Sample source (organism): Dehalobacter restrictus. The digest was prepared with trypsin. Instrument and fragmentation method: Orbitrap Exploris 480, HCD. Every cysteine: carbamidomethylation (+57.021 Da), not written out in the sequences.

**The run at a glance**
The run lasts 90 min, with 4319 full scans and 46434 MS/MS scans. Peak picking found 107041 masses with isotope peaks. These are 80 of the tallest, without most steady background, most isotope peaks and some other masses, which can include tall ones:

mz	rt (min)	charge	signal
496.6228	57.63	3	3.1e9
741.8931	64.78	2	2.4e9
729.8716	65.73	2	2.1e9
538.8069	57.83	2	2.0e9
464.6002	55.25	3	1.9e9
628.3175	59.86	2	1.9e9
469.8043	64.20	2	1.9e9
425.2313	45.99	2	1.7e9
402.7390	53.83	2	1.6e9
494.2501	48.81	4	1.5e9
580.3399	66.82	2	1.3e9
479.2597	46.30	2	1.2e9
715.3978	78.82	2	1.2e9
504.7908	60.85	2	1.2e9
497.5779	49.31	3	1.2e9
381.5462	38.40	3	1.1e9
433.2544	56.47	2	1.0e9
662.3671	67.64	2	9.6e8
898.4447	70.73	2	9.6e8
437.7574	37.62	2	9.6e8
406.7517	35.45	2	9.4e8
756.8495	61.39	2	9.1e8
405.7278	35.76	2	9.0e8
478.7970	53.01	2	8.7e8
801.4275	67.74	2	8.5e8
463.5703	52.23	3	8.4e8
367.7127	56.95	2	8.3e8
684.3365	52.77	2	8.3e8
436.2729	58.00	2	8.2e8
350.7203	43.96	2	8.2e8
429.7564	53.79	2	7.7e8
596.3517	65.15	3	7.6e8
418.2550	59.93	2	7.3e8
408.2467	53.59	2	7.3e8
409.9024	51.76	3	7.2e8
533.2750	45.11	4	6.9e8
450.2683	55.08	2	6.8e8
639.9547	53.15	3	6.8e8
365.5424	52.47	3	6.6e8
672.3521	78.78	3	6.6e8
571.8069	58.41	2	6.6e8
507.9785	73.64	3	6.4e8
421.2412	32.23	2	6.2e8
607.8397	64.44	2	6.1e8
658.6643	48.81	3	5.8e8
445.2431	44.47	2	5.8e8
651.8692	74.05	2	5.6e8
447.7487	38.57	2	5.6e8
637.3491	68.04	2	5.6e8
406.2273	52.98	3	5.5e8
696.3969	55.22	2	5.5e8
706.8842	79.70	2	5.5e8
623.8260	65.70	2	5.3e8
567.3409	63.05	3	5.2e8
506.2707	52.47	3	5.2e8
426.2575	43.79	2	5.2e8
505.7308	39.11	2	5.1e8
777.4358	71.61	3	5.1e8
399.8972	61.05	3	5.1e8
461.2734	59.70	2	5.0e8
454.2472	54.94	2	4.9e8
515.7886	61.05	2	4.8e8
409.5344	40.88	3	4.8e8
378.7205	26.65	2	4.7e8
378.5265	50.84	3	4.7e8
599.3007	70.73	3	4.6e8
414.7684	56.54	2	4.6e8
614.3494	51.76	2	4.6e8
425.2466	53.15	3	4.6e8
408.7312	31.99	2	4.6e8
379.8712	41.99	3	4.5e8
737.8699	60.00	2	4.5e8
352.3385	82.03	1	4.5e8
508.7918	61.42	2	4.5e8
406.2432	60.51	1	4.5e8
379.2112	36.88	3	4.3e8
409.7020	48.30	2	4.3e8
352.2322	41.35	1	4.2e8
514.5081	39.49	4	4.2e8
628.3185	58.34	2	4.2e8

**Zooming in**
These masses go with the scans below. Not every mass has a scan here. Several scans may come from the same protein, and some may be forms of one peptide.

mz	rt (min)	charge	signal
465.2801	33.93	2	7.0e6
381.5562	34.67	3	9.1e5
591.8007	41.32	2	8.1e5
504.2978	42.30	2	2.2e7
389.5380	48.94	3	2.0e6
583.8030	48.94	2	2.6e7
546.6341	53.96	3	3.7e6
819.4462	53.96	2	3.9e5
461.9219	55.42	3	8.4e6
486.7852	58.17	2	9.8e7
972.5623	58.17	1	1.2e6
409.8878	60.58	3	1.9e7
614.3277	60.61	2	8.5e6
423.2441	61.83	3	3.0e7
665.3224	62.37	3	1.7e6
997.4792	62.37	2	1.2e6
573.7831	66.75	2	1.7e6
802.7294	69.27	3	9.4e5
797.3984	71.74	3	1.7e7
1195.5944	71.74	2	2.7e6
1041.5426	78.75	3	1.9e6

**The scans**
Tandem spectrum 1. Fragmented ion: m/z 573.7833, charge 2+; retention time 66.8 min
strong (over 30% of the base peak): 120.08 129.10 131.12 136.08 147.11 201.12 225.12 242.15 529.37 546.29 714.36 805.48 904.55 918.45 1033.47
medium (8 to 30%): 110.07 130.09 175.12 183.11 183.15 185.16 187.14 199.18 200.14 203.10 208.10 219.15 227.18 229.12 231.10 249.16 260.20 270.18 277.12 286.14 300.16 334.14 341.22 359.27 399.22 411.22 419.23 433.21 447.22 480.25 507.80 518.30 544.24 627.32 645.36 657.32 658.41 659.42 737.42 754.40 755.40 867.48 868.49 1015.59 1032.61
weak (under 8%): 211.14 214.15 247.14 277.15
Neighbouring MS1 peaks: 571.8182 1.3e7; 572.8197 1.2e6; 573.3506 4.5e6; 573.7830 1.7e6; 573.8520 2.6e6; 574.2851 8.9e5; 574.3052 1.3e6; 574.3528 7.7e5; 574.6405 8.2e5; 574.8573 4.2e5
Peak identities: immonium F at 120.08; y1 at 175.12; a2 at 201.12; b2 at 229.12; b3 at 286.14; b4 at 433.21; y4 at 480.25; y5 at 627.32; y6 at 714.36; y8 at 918.45; y9 at 1033.47
Proposed sequence: IDGFSFSFAR
Est. probability: 99%
Could also be: nothing close
Source protein: Stage 0 sporulation protein A homolog (GQ588_08640, A0A857DHB5)
Likely interfering peptide: IQVFEGLVIK [z=2] - y1 at 147.11; b2 at 242.15; y2 at 260.20; b3 at 341.22; y3 at 359.27; y5 at 529.37; y6 at 658.41; y7 at 805.48; y8 at 904.55; y9 at 1032.61

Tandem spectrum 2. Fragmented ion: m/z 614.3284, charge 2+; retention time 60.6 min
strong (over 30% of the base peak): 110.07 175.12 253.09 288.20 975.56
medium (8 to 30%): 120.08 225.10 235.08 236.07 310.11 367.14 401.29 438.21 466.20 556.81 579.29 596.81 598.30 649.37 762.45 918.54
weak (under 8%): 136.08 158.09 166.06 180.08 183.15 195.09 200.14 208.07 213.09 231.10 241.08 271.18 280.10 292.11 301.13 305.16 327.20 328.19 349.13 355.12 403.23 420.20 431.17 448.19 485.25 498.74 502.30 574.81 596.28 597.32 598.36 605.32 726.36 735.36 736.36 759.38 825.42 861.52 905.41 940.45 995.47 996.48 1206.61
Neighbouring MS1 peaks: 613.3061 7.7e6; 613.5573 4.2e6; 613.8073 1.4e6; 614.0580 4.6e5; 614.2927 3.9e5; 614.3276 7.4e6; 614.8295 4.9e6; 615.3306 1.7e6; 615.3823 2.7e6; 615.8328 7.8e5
Peak identities: immonium H at 110.07; immonium F at 120.08; y1-NH3 at 158.09; y1 at 175.12; internal HG at 195.09; a2 at 225.10; b2-H2O at 235.08; b2 at 253.09; y2-NH3 at 271.18; y2 at 288.20; b3-H2O at 292.11; b3 at 310.11; internal GGVI at 327.20; internal VDL at 328.19; b4-H2O at 349.13; b4 at 367.14; y3 at 403.23; a5 at 438.21; b5-H2O at 448.19; b5 at 466.20; y4 at 502.30; y10 2+ at 556.81; b6 at 579.29; prec-H2O 2+ at 605.32; y5 at 649.37; b7 at 726.36; y6 at 762.45; b8 at 825.42; y7 at 861.52; y8 at 918.54; b9 at 940.45; y9 at 975.56
Proposed sequence: DHGGVIFVDLR
Est. probability: 99%
Could also be: nothing close
Source protein: Aspartate--tRNA(Asp/Asn) ligase (aspS, A0A857DHC8)

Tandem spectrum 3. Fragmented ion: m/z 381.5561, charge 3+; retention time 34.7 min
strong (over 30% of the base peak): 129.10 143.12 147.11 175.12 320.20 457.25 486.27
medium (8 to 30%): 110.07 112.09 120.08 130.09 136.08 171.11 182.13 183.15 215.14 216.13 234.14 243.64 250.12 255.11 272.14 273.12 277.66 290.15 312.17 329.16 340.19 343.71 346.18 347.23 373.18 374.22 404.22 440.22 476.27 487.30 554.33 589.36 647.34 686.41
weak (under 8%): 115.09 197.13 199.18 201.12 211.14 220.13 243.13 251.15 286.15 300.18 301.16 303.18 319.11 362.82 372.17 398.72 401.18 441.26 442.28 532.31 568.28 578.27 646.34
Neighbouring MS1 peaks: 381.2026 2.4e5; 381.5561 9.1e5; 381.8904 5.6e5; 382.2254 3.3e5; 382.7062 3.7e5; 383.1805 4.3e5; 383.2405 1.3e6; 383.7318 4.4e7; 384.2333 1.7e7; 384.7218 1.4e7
Peak identities: immonium R-NH3 at 112.09; y1-H2O at 129.10; y1-NH3 at 130.09; y1 at 147.11; y2-H2O at 216.13; b4-H2O 2+ at 220.13; y2 at 234.14; b2-NH3 at 255.11; b2 at 272.14; b5 2+ at 277.66; a3 at 301.16; b3 at 329.16; internal PIE at 340.19; y6 2+ at 343.71; y3 at 347.23; b7 2+ at 398.72; b4-NH3 at 440.22; b4 at 457.25; y4 at 476.27; y5 at 589.36; y6 at 686.41
Proposed sequence: RDGKPIELSK
Est. probability: 99%
Could also be: nothing close
Source protein: Stage 0 sporulation protein A homolog (GQ588_08640, A0A857DHB5)

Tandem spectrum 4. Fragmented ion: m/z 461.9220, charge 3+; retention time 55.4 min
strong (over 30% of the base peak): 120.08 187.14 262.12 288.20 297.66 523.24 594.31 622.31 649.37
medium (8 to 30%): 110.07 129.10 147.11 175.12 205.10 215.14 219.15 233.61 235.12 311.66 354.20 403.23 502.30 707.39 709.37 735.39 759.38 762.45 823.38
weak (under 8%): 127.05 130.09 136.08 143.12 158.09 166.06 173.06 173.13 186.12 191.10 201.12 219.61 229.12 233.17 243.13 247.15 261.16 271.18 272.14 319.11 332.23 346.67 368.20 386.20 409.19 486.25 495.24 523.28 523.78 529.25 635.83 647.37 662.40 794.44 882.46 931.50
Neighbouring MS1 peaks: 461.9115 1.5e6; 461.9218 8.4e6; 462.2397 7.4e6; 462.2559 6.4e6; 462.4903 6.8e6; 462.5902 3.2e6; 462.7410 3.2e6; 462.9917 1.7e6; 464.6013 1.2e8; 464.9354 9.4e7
Against scan 2, this peptide measures about 156.10 Da heavier. Shared peaks include that scan's y1, y2, y3, y4, y5 and y6. Moved by the same mass: that scan's b2 to 409.19 (b3 here), b4 to 523.24 (b5 here), b5 to 622.31 (b6 here), b6 to 735.39 (b7 here), b7 to 882.46 (b8 here).
Peak identities: immonium H at 110.07; immonium F at 120.08; y1-NH3 at 158.09; y1 at 175.12; internal DL-CO at 201.12; b3 2+ at 205.10; internal FV-CO at 219.15; internal DL at 229.12; internal IF-CO at 233.17; b4 2+ at 233.61; internal FV at 247.15; internal IF at 261.16; b5 2+ at 262.12; y2-NH3 at 271.18; b2 at 272.14; y2 at 288.20; b6 2+ at 311.66; b7 2+ at 368.20; y3-NH3 at 386.20; y3 at 403.23; b3 at 409.19; a5 at 495.24; y4 at 502.30; b5 at 523.24; a6 at 594.31; b6 at 622.31; y5 at 649.37; a7 at 707.39; b7 at 735.39; y6 at 762.45; b8 at 882.46
Proposed sequence: RDHGGVIFVDLR
Est. probability: 99%
Could also be: nothing close
Source protein: Aspartate--tRNA(Asp/Asn) ligase (aspS, A0A857DHC8)

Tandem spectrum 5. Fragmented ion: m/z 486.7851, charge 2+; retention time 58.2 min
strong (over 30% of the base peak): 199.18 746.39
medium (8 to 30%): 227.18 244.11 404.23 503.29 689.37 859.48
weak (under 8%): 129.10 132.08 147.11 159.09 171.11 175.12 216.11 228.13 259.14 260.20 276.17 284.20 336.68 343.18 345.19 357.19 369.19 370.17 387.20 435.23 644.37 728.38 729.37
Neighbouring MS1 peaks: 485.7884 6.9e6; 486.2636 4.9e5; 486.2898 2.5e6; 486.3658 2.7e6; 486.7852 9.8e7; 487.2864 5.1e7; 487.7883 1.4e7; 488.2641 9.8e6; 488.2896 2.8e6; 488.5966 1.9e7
Peak identities: immonium W at 159.09; internal LG at 171.11; y1 at 175.12; a2 at 199.18; internal GW-CO at 216.11; b2 at 227.18; internal VQ at 228.13; internal GW at 244.11; y2-NH3 at 259.14; y2 at 276.17; b3 at 284.20; y5-NH3 2+ at 336.68; internal GWV at 343.18; y5 2+ at 345.19; internal LGW at 357.19; y3-NH3 at 387.20; y3 at 404.23; y4 at 503.29; y5 at 689.37; y6-H2O at 728.38; y6-NH3 at 729.37; y6 at 746.39; y7 at 859.48
Proposed sequence: LLGWVQTR
Est. probability: 99%
Could also be: nothing close
Source protein: Aspartate--tRNA(Asp/Asn) ligase (aspS, A0A857DHC8)

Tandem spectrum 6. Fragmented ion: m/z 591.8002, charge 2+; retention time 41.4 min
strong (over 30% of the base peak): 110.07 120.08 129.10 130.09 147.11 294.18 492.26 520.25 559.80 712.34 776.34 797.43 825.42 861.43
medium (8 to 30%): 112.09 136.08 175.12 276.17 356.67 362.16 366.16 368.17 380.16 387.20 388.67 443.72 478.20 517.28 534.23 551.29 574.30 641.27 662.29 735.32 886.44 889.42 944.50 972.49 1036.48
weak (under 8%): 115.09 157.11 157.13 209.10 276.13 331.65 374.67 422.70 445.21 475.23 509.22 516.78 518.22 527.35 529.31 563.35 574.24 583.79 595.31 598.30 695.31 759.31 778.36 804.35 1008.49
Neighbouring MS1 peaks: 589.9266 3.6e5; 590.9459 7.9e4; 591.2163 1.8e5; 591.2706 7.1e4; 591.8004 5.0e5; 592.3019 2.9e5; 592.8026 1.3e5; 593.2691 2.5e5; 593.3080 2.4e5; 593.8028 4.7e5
Peak identities: immonium R-NH3 at 112.09; immonium F at 120.08; y1-H2O at 129.10; y1-NH3 at 130.09; y1 at 147.11; y2-H2O at 276.17; y2 at 294.18; b5 2+ at 331.65; b6-NH3 2+ at 380.16; b3 at 387.20; b6 2+ at 388.67; b7 2+ at 445.21; b4 at 534.23; prec-CH4SO 2+ at 559.80; b5-CH4SO at 598.30; b5 at 662.29; b6-CH4SO at 712.34; b6-NH3 at 759.31; b6 at 776.34; b7-CH4SO at 825.42; a7 at 861.43; b7 at 889.42; b8-CH4SO at 972.49; y8-H2O at 1008.49; b8 at 1036.48
Proposed sequence: RTEM[Oxidation]QNIFK
Est. probability: 99%
Could also be: nothing close
Source protein: Aspartate--tRNA(Asp/Asn) ligase (aspS, A0A857DHC8)

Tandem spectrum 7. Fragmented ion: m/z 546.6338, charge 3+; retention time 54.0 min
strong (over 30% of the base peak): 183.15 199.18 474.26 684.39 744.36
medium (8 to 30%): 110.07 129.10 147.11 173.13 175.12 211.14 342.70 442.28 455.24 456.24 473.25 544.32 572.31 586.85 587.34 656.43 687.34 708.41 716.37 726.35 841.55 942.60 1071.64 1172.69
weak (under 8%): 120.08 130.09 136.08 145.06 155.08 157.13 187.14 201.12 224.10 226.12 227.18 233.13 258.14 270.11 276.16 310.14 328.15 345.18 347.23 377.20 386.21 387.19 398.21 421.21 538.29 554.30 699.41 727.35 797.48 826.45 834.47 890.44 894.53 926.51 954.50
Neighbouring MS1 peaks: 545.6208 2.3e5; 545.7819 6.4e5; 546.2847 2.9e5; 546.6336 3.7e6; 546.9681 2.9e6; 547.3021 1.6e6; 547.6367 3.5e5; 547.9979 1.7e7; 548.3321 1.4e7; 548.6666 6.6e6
Peak identities: y1-H2O at 129.10; y1-NH3 at 130.09; y1 at 147.11; internal GP at 155.08; internal PI-CO at 183.15; internal PI at 211.14; y2-H2O at 258.14; internal N[Deamidated]GP at 270.11; y2 at 276.16; internal PTE-H2O at 310.14; internal PTE at 328.15; y6 2+ at 342.70; y3 at 377.20; b4 at 386.21; b9 2+ at 421.21; b5-H2O at 455.24; y4-H2O at 456.24; b5 at 473.25; y4 at 474.26; internal PLPTE at 538.29; a6 at 544.32; b6-H2O at 554.30; b6 at 572.31; y5 at 587.34; y6 at 684.39; b7 at 687.34; a8 at 716.37; b8-H2O at 726.35; b8 at 744.36; y7 at 797.48; y8 at 894.53; a10 at 926.51; b10 at 954.50
Proposed sequence: RTGASVN[Deamidated]GPIPLPTEK
Est. probability: 99%
Could also be: nothing close
Source protein: Small ribosomal subunit protein uS10 (rpsJ, A0A857DFQ6)

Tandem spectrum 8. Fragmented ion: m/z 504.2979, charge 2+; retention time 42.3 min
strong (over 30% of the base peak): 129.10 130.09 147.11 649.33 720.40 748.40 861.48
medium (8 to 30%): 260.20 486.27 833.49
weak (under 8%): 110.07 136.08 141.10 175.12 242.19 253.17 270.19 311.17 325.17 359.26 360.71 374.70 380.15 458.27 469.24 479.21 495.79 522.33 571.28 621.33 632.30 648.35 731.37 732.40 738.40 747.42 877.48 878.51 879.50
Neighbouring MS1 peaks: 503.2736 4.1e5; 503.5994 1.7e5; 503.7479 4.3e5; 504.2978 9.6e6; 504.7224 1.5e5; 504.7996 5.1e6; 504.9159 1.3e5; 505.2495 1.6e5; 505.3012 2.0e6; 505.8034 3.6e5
Peak identities: y1-H2O at 129.10; y1-NH3 at 130.09; immonium Y at 136.08; y1 at 147.11; y2-H2O at 242.19; b2-NH3 at 253.17; y2 at 260.20; b2 at 270.19; b5 2+ at 325.17; y3 at 359.26; b6 2+ at 374.70; internal SEY at 380.15; a4 at 458.27; b4-NH3 at 469.24; internal SEYV at 479.21; b4 at 486.27; prec-NH3 2+ at 495.79; y4 at 522.33; a5 at 621.33; b5-NH3 at 632.30; b5 at 649.33; a6 at 720.40; b6-NH3 at 731.37; y6 at 738.40; b6 at 748.40; a7 at 833.49; b7 at 861.48; y7-NH3 at 877.48
Proposed sequence: LRSEYVIK
Est. probability: 99%
Could also be: nothing close
Source protein: Aspartate--tRNA(Asp/Asn) ligase (aspS, A0A857DHC8)

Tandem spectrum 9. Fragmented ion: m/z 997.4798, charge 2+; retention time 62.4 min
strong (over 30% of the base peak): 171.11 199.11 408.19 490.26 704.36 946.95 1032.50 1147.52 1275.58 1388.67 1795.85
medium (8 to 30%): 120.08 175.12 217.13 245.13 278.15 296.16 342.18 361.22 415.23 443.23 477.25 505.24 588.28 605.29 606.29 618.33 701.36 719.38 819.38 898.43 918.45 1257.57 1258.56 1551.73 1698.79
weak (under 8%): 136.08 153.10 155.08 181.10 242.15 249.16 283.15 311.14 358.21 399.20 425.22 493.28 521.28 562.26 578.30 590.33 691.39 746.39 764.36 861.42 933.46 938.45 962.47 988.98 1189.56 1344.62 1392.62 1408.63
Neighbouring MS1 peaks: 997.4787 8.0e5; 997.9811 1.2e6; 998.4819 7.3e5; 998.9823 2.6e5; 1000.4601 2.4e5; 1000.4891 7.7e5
Peak identities: immonium F at 120.08; immonium Y at 136.08; a2 at 171.11; y1 at 175.12; b2-H2O at 181.10; b2 at 199.11; internal PF-CO at 217.13; internal IQ at 242.15; internal PF at 245.13; b3-H2O at 278.15; internal FY-CO at 283.15; b3 at 296.16; internal FY at 311.14; internal PPF at 342.18; y3 at 361.22; internal PFY at 408.19; a4 at 415.23; b4-H2O at 425.22; b4 at 443.23; y4 at 490.26; internal PPFY at 505.24; internal PFYI at 521.28; a5 at 578.30; b5-H2O at 588.28; y5 at 605.29; b5 at 606.29; internal PPFYI at 618.33; b6-H2O at 701.36; y6 at 704.36; b6 at 719.38; internal PPFYIQ at 746.39; internal PFYIQD at 764.36; y7 at 819.38; y15 2+ at 898.43; y8 at 918.45; y16 2+ at 946.95; b8 at 962.47; y9 at 1032.50; y10 at 1147.52; y11-H2O at 1257.57; y11-NH3 at 1258.56; y11 at 1275.58; y12 at 1388.67; y13 at 1551.73; y14 at 1698.79; y15 at 1795.85
Proposed sequence: TPPFYIQDNVDVDESVR
Est. probability: 99%
Could also be: nothing close
Source protein: Aspartate--tRNA(Asp/Asn) ligase (aspS, A0A857DHC8)

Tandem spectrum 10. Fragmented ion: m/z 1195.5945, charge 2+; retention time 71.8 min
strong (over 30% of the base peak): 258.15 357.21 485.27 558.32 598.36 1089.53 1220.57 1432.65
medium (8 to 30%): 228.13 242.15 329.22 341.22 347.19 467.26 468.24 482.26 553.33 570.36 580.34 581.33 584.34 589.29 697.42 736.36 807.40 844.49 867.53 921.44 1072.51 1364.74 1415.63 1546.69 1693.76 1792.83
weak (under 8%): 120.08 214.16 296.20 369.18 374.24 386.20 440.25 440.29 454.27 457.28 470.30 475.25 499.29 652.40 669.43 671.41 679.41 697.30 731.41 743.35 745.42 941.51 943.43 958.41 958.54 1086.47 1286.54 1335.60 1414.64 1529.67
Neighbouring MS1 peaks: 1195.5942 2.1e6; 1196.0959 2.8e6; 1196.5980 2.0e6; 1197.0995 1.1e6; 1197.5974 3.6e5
Peak identities: immonium F at 120.08; internal QI-CO at 214.16; internal VQ at 228.13; internal QI at 242.15; b3 at 258.15; a4 at 329.22; internal IVQ at 341.22; y3 at 347.19; b4 at 357.21; internal VQIV at 440.29; a5 at 457.28; b5-H2O at 467.26; b5-NH3 at 468.24; y4 at 475.25; b5 at 485.27; a6 at 570.36; b6-H2O at 580.34; b6-NH3 at 581.33; y5 at 589.29; b6 at 598.36; a7 at 669.43; b7-H2O at 679.41; b7 at 697.42; y6 at 736.36; y7 at 807.40; b8 at 844.49; y8 at 921.44; b9-NH3 at 941.51; b9 at 958.54; y10-NH3 at 1072.51; y10 at 1089.53; y11 at 1220.57; y12 at 1335.60; y13-H2O at 1414.64; y13-NH3 at 1415.63; y13 at 1432.65; y14-NH3 at 1529.67; y14 at 1546.69; y15 at 1693.76; y16 at 1792.83
Proposed sequence: SGIVQIVFNPDMPANAFNQAEK
Est. probability: 99%
Could also be: nothing close
Source protein: Aspartate--tRNA(Asp/Asn) ligase (aspS, A0A857DHC8)

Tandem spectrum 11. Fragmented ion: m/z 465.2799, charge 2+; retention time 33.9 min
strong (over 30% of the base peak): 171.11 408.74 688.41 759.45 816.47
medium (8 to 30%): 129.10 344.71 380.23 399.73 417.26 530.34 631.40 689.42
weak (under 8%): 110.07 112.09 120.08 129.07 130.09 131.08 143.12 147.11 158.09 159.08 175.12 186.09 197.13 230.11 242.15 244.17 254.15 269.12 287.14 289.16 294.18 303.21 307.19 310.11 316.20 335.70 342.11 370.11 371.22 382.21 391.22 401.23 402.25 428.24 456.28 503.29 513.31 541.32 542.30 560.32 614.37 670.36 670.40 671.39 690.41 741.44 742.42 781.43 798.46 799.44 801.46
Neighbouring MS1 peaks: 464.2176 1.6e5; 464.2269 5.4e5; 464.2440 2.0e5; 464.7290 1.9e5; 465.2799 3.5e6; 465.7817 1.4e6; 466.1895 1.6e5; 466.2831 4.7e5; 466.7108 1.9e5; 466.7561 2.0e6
Peak identities: immonium R-NH3 at 112.09; internal GA at 129.07; y1-H2O at 129.10; y1-NH3 at 130.09; internal GT-CO at 131.08; a2 at 143.12; y1 at 147.11; internal GT at 159.08; b2 at 171.11; internal GAG at 186.09; internal AGT at 230.11; b3 at 242.15; internal GAGT at 287.14; y2 at 303.21; y5-H2O 2+ at 307.19; y5 2+ at 316.20; y6-H2O 2+ at 335.70; y6 2+ at 344.71; y7-H2O 2+ at 371.22; y7 2+ at 380.23; b5-H2O at 382.21; y8-H2O 2+ at 399.73; y8 2+ at 408.74; y3 at 417.26; prec-H2O 2+ at 456.28; y4 at 530.34; y5-NH3 at 614.37; y6-H2O at 670.40; y6-NH3 at 671.39; y6 at 688.41; y7-H2O at 741.44; y7-NH3 at 742.42; y7 at 759.45; y8-H2O at 798.46; y8-NH3 at 799.44; y8 at 816.47
Proposed sequence: IGAGTLNRK
Est. probability: 99%
Could also be: nothing close
Source protein: Aspartate--tRNA(Asp/Asn) ligase (aspS, A0A857DHC8)

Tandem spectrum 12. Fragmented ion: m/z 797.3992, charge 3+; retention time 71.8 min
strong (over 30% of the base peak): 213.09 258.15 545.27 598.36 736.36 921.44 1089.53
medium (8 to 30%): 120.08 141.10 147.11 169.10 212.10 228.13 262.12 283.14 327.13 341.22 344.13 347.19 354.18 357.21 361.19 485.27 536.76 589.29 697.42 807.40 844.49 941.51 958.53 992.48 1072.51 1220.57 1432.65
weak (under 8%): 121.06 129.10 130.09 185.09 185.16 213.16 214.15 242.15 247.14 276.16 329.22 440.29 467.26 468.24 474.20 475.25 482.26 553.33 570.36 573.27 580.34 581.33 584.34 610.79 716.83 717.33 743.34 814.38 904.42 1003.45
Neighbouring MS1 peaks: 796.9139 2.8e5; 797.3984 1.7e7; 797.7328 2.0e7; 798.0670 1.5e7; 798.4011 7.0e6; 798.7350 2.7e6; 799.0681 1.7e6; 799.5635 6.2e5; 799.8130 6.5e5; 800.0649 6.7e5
The same neutral mass as scan 10, in a different charge state and at about the same time. The peaks in common include scan 10's y4, y5, y6, y7, y8, y10, y11 and y13.
Peak identities: immonium F at 120.08; y1-H2O at 129.10; y1-NH3 at 130.09; internal PA-CO at 141.10; y1 at 147.11; internal PA at 169.10; internal PD-CO at 185.09; internal IV-CO at 185.16; internal NP at 212.10; internal PD at 213.09; internal IV at 213.16; internal QI-CO at 214.15; internal VQ at 228.13; internal QI at 242.15; internal VF at 247.14; b3 at 258.15; internal FN at 262.12; y2 at 276.16; internal PAN at 283.14; internal NPD at 327.13; a4 at 329.22; internal IVQ at 341.22; internal PDM at 344.13; y3 at 347.19; internal PANA at 354.18; b4 at 357.21; internal VFN at 361.19; internal VQIV at 440.29; b5-H2O at 467.26; b5-NH3 at 468.24; internal FNPD at 474.20; y4 at 475.25; b5 at 485.27; y10-NH3 2+ at 536.76; y10 2+ at 545.27; a6 at 570.36; b6-H2O at 580.34; b6-NH3 at 581.33; y5 at 589.29; b6 at 598.36; y11 2+ at 610.79; b7 at 697.42; y13 2+ at 716.83; y13 2+ 13C at 717.33; y6 at 736.36; y7 at 807.40; b8 at 844.49; y8-NH3 at 904.42; y8 at 921.44; b9-NH3 at 941.51; b9 at 958.53; y9 at 992.48; y10-NH3 at 1072.51; y10 at 1089.53; y11 at 1220.57; y13 at 1432.65
Proposed sequence: SGIVQIVFNPDMPANAFNQAEK
Est. probability: 99%
Could also be: nothing close
Source protein: Aspartate--tRNA(Asp/Asn) ligase (aspS, A0A857DHC8)

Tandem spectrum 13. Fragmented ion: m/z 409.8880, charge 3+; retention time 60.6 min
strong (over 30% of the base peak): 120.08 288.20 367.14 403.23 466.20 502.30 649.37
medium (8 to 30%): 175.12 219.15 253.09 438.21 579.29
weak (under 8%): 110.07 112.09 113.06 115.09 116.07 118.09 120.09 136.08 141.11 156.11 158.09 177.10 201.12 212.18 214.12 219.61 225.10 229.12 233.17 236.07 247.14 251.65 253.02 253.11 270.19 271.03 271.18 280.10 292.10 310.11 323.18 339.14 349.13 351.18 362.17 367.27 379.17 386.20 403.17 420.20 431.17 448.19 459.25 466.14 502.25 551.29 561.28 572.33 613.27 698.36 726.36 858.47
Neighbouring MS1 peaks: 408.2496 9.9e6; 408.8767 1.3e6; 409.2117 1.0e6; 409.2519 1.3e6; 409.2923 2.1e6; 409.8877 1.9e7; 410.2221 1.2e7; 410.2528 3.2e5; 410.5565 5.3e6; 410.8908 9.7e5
Same neutral mass as scan 2, at another charge and at about the same time. The peaks in common include that scan's b5, b6, b7, y1, y2, y3, y4 and y5.
Peak identities: immonium H at 110.07; immonium R-NH3 at 112.09; immonium F at 120.08; y1-NH3 at 158.09; y1 at 175.12; internal DL-CO at 201.12; internal GGV at 214.12; internal FV-CO at 219.15; a2 at 225.10; internal DL at 229.12; internal FV at 247.14; y4 2+ at 251.65; b2 at 253.09; y2-H2O at 270.19; y2-NH3 at 271.18; y2 at 288.20; b3-H2O at 292.10; b3 at 310.11; a4 at 339.14; b4-H2O at 349.13; internal HGGV at 351.18; internal FVD at 362.17; b4 at 367.14; y3-NH3 at 386.20; y3 at 403.23; a5 at 438.21; b5-H2O at 448.19; b5 at 466.20; y4 at 502.30; a6 at 551.29; b6-H2O at 561.28; b6 at 579.29; y5 at 649.37; a7 at 698.36; b7 at 726.36
Proposed sequence: DHGGVIFVDLR
Est. probability: 99%
Could also be: nothing close
Source protein: Aspartate--tRNA(Asp/Asn) ligase (aspS, A0A857DHC8)

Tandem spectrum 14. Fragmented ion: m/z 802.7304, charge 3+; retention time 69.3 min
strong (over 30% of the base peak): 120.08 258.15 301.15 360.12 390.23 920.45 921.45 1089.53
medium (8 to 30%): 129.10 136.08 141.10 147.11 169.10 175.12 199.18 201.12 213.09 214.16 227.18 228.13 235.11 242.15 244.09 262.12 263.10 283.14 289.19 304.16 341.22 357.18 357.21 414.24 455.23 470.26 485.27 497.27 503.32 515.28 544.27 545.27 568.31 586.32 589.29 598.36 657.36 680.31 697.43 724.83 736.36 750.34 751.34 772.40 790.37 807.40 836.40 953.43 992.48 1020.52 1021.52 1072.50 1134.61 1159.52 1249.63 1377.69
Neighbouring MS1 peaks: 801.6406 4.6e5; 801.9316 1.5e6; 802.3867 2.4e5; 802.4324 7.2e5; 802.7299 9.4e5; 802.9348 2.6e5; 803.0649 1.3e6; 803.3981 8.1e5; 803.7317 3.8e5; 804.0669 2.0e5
Relative to scan 12, the neutral mass is about 15.99 Da heavier. The peaks in common include that scan's y1, y5, y6, y7, y8, y9, y10 and y10 2+. Shifted by that mass, divided by the ion's charge: scan 12's y13 2+ to 724.83.
Peak identities: immonium F at 120.08; y1-H2O at 129.10; y1 at 147.11; b3 at 258.15; internal PAN at 283.14; internal IVQ at 341.22; b4 at 357.21; internal PDM[Oxidation] at 360.12; b5 at 485.27; y10 2+ at 545.27; y5 at 589.29; b6 at 598.36; b7 at 697.43; y13 2+ at 724.83; y6 at 736.36; y7-NH3 at 790.37; y7 at 807.40; y8 at 921.45; y9 at 992.48; y10-NH3 at 1072.50; y10 at 1089.53
Proposed sequence: SGIVQIVFNPDM[Oxidation]PANAFNQAEK
Est. probability: 99%
Could also be: nothing close
Source protein: Aspartate--tRNA(Asp/Asn) ligase (aspS, A0A857DHC8)

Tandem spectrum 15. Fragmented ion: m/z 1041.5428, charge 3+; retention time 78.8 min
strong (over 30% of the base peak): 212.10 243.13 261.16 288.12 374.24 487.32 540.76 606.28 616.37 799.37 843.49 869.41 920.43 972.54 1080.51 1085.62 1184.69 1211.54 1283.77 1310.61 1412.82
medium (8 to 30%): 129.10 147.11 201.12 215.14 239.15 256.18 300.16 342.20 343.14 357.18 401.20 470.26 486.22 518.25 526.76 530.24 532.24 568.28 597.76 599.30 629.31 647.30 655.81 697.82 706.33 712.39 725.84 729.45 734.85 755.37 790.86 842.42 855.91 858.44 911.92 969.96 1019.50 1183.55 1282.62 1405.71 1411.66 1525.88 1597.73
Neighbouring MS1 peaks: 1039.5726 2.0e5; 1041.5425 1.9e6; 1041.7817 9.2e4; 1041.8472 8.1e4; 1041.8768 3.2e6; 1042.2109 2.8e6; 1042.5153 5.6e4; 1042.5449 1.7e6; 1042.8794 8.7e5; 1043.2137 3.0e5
Peak identities: y1-H2O at 129.10; y1 at 147.11; internal VT at 201.12; internal NP at 212.10; internal EI-CO at 215.14; b2-NH3 at 239.15; internal EI at 243.13; b2 at 256.18; y2 at 261.16; internal TGE at 288.12; internal GEI at 300.16; internal IEV at 342.20; internal PNM at 343.14; internal IEN at 357.18; y3 at 374.24; internal TGEI at 401.20; internal IENL at 470.26; internal ENLE at 486.22; y4 at 487.32; b10-NH3 2+ at 532.24; b10 2+ at 540.76; b11-NH3 2+ at 597.76; b11 2+ at 606.28; y5 at 616.37; b12-NH3 2+ at 647.30; b12 2+ at 655.81; b13-NH3 2+ at 697.82; b13 2+ at 706.33; b14-H2O 2+ at 725.84; y6 at 729.45; b14 2+ at 734.85; b7 at 755.37; b15-NH3 2+ at 790.86; b15 2+ at 799.37; y7 at 843.49; b16 2+ at 855.91; b8 at 869.41; b17-NH3 2+ at 911.92; b17 2+ at 920.43; b18 2+ at 969.96; y8 at 972.54; b19 2+ at 1019.50; b10 at 1080.51; y9 at 1085.62; a11 at 1183.55; y10 at 1184.69; b11 at 1211.54; a12 at 1282.62; b12 at 1310.61; b13 at 1411.66; y13 at 1525.88; b15 at 1597.73
Proposed sequence: VRPEGSENPNMVTGEIEVVIENLEILNK
Est. probability: 99%
Could also be: nothing close
Source protein: Aspartate--tRNA(Asp/Asn) ligase (aspS, A0A857DHC8)

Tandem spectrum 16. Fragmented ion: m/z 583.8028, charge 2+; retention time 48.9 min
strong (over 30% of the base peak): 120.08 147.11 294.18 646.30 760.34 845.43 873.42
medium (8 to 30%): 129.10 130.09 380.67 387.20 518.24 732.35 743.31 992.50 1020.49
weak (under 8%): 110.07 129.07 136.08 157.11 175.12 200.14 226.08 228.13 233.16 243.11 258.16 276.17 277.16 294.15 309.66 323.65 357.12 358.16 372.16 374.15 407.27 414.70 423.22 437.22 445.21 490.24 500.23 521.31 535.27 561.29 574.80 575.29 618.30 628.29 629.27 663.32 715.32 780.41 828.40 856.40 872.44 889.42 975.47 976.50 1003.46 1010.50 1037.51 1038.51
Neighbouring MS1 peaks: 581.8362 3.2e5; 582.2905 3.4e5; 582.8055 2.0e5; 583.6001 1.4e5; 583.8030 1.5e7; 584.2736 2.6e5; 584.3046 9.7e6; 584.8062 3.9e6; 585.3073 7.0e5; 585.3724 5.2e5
Compared with scan 6, this peptide measures about 15.99 Da lighter. Shared peaks include scan 6's b3, y1 and y2. Shifted by that mass, divided by the ion's charge: that scan's b4 to 518.24, b5 to 646.30, b5 2+ to 323.65, b6 to 760.34, b6 2+ to 380.67.
Peak identities: immonium F at 120.08; y1-H2O at 129.10; y1-NH3 at 130.09; y1 at 147.11; internal NI-CO at 200.14; internal NI at 228.13; internal QN at 243.11; b2 at 258.16; y2-H2O at 276.17; y2-NH3 at 277.16; y2 at 294.18; b5 2+ at 323.65; b6-NH3 2+ at 372.16; internal MQN at 374.15; b6 2+ at 380.67; b3 at 387.20; y3 at 407.27; b7 2+ at 437.22; a4 at 490.24; b4-H2O at 500.23; b4 at 518.24; y4 at 521.31; prec-H2O 2+ at 574.80; prec-NH3 2+ at 575.29; a5 at 618.30; b5-H2O at 628.29; b5-NH3 at 629.27; b5 at 646.30; a6 at 732.35; b6-NH3 at 743.31; b6 at 760.34; y6 at 780.41; a7 at 845.43; b7-NH3 at 856.40; b7 at 873.42; a8 at 992.50; b8-NH3 at 1003.46; y8 at 1010.50; b8 at 1020.49
Proposed sequence: RTEMQNIFK
Est. probability: 99%
Could also be: nothing close
Source protein: Aspartate--tRNA(Asp/Asn) ligase (aspS, A0A857DHC8)

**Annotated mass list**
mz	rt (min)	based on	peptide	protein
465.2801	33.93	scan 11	IGAGTLNRK	aspS
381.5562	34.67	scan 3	RDGKPIELSK	Stage 0 sporulation protein A homolog (A0A857DHB5)
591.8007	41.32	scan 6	RTEM[Oxidation]QNIFK	aspS
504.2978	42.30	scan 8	LRSEYVIK	aspS
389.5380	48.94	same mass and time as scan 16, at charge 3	RTEMQNIFK	aspS
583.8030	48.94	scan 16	RTEMQNIFK	aspS
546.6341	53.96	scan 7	RTGASVN[Deamidated]GPIPLPTEK	rpsJ
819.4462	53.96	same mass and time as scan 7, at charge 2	RTGASVN[Deamidated]GPIPLPTEK	rpsJ
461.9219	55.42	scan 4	RDHGGVIFVDLR	aspS
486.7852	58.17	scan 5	LLGWVQTR	aspS
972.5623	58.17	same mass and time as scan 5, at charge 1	LLGWVQTR	aspS
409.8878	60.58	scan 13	DHGGVIFVDLR	aspS
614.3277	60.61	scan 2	DHGGVIFVDLR	aspS
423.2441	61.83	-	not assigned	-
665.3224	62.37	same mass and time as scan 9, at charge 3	TPPFYIQDNVDVDESVR	aspS
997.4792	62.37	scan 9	TPPFYIQDNVDVDESVR	aspS
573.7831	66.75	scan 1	IDGFSFSFAR	Stage 0 sporulation protein A homolog (A0A857DHB5)
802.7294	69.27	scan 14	SGIVQIVFNPDM[Oxidation]PANAFNQAEK	aspS
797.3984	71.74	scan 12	SGIVQIVFNPDMPANAFNQAEK	aspS
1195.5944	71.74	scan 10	SGIVQIVFNPDMPANAFNQAEK	aspS
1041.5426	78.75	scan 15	VRPEGSENPNMVTGEIEVVIENLEILNK	aspS

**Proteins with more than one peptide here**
- Scans 1 and 3: 2 peptides of Stage 0 sporulation protein A homolog (GQ588_08640, A0A857DHB5). These scans cover residues 129-138 and 143-152 of its 225 residues.
- Scans 2, 4, 5, 6, 8, 9, 10, 11, 12, 13, 14, 15 and 16: 9 peptides of Aspartate--tRNA(Asp/Asn) ligase (aspS, A0A857DHC8). These scans cover residues 6-14, 22-41, 44-73, 80-107, 110-126 and 136-144 of its 593 residues.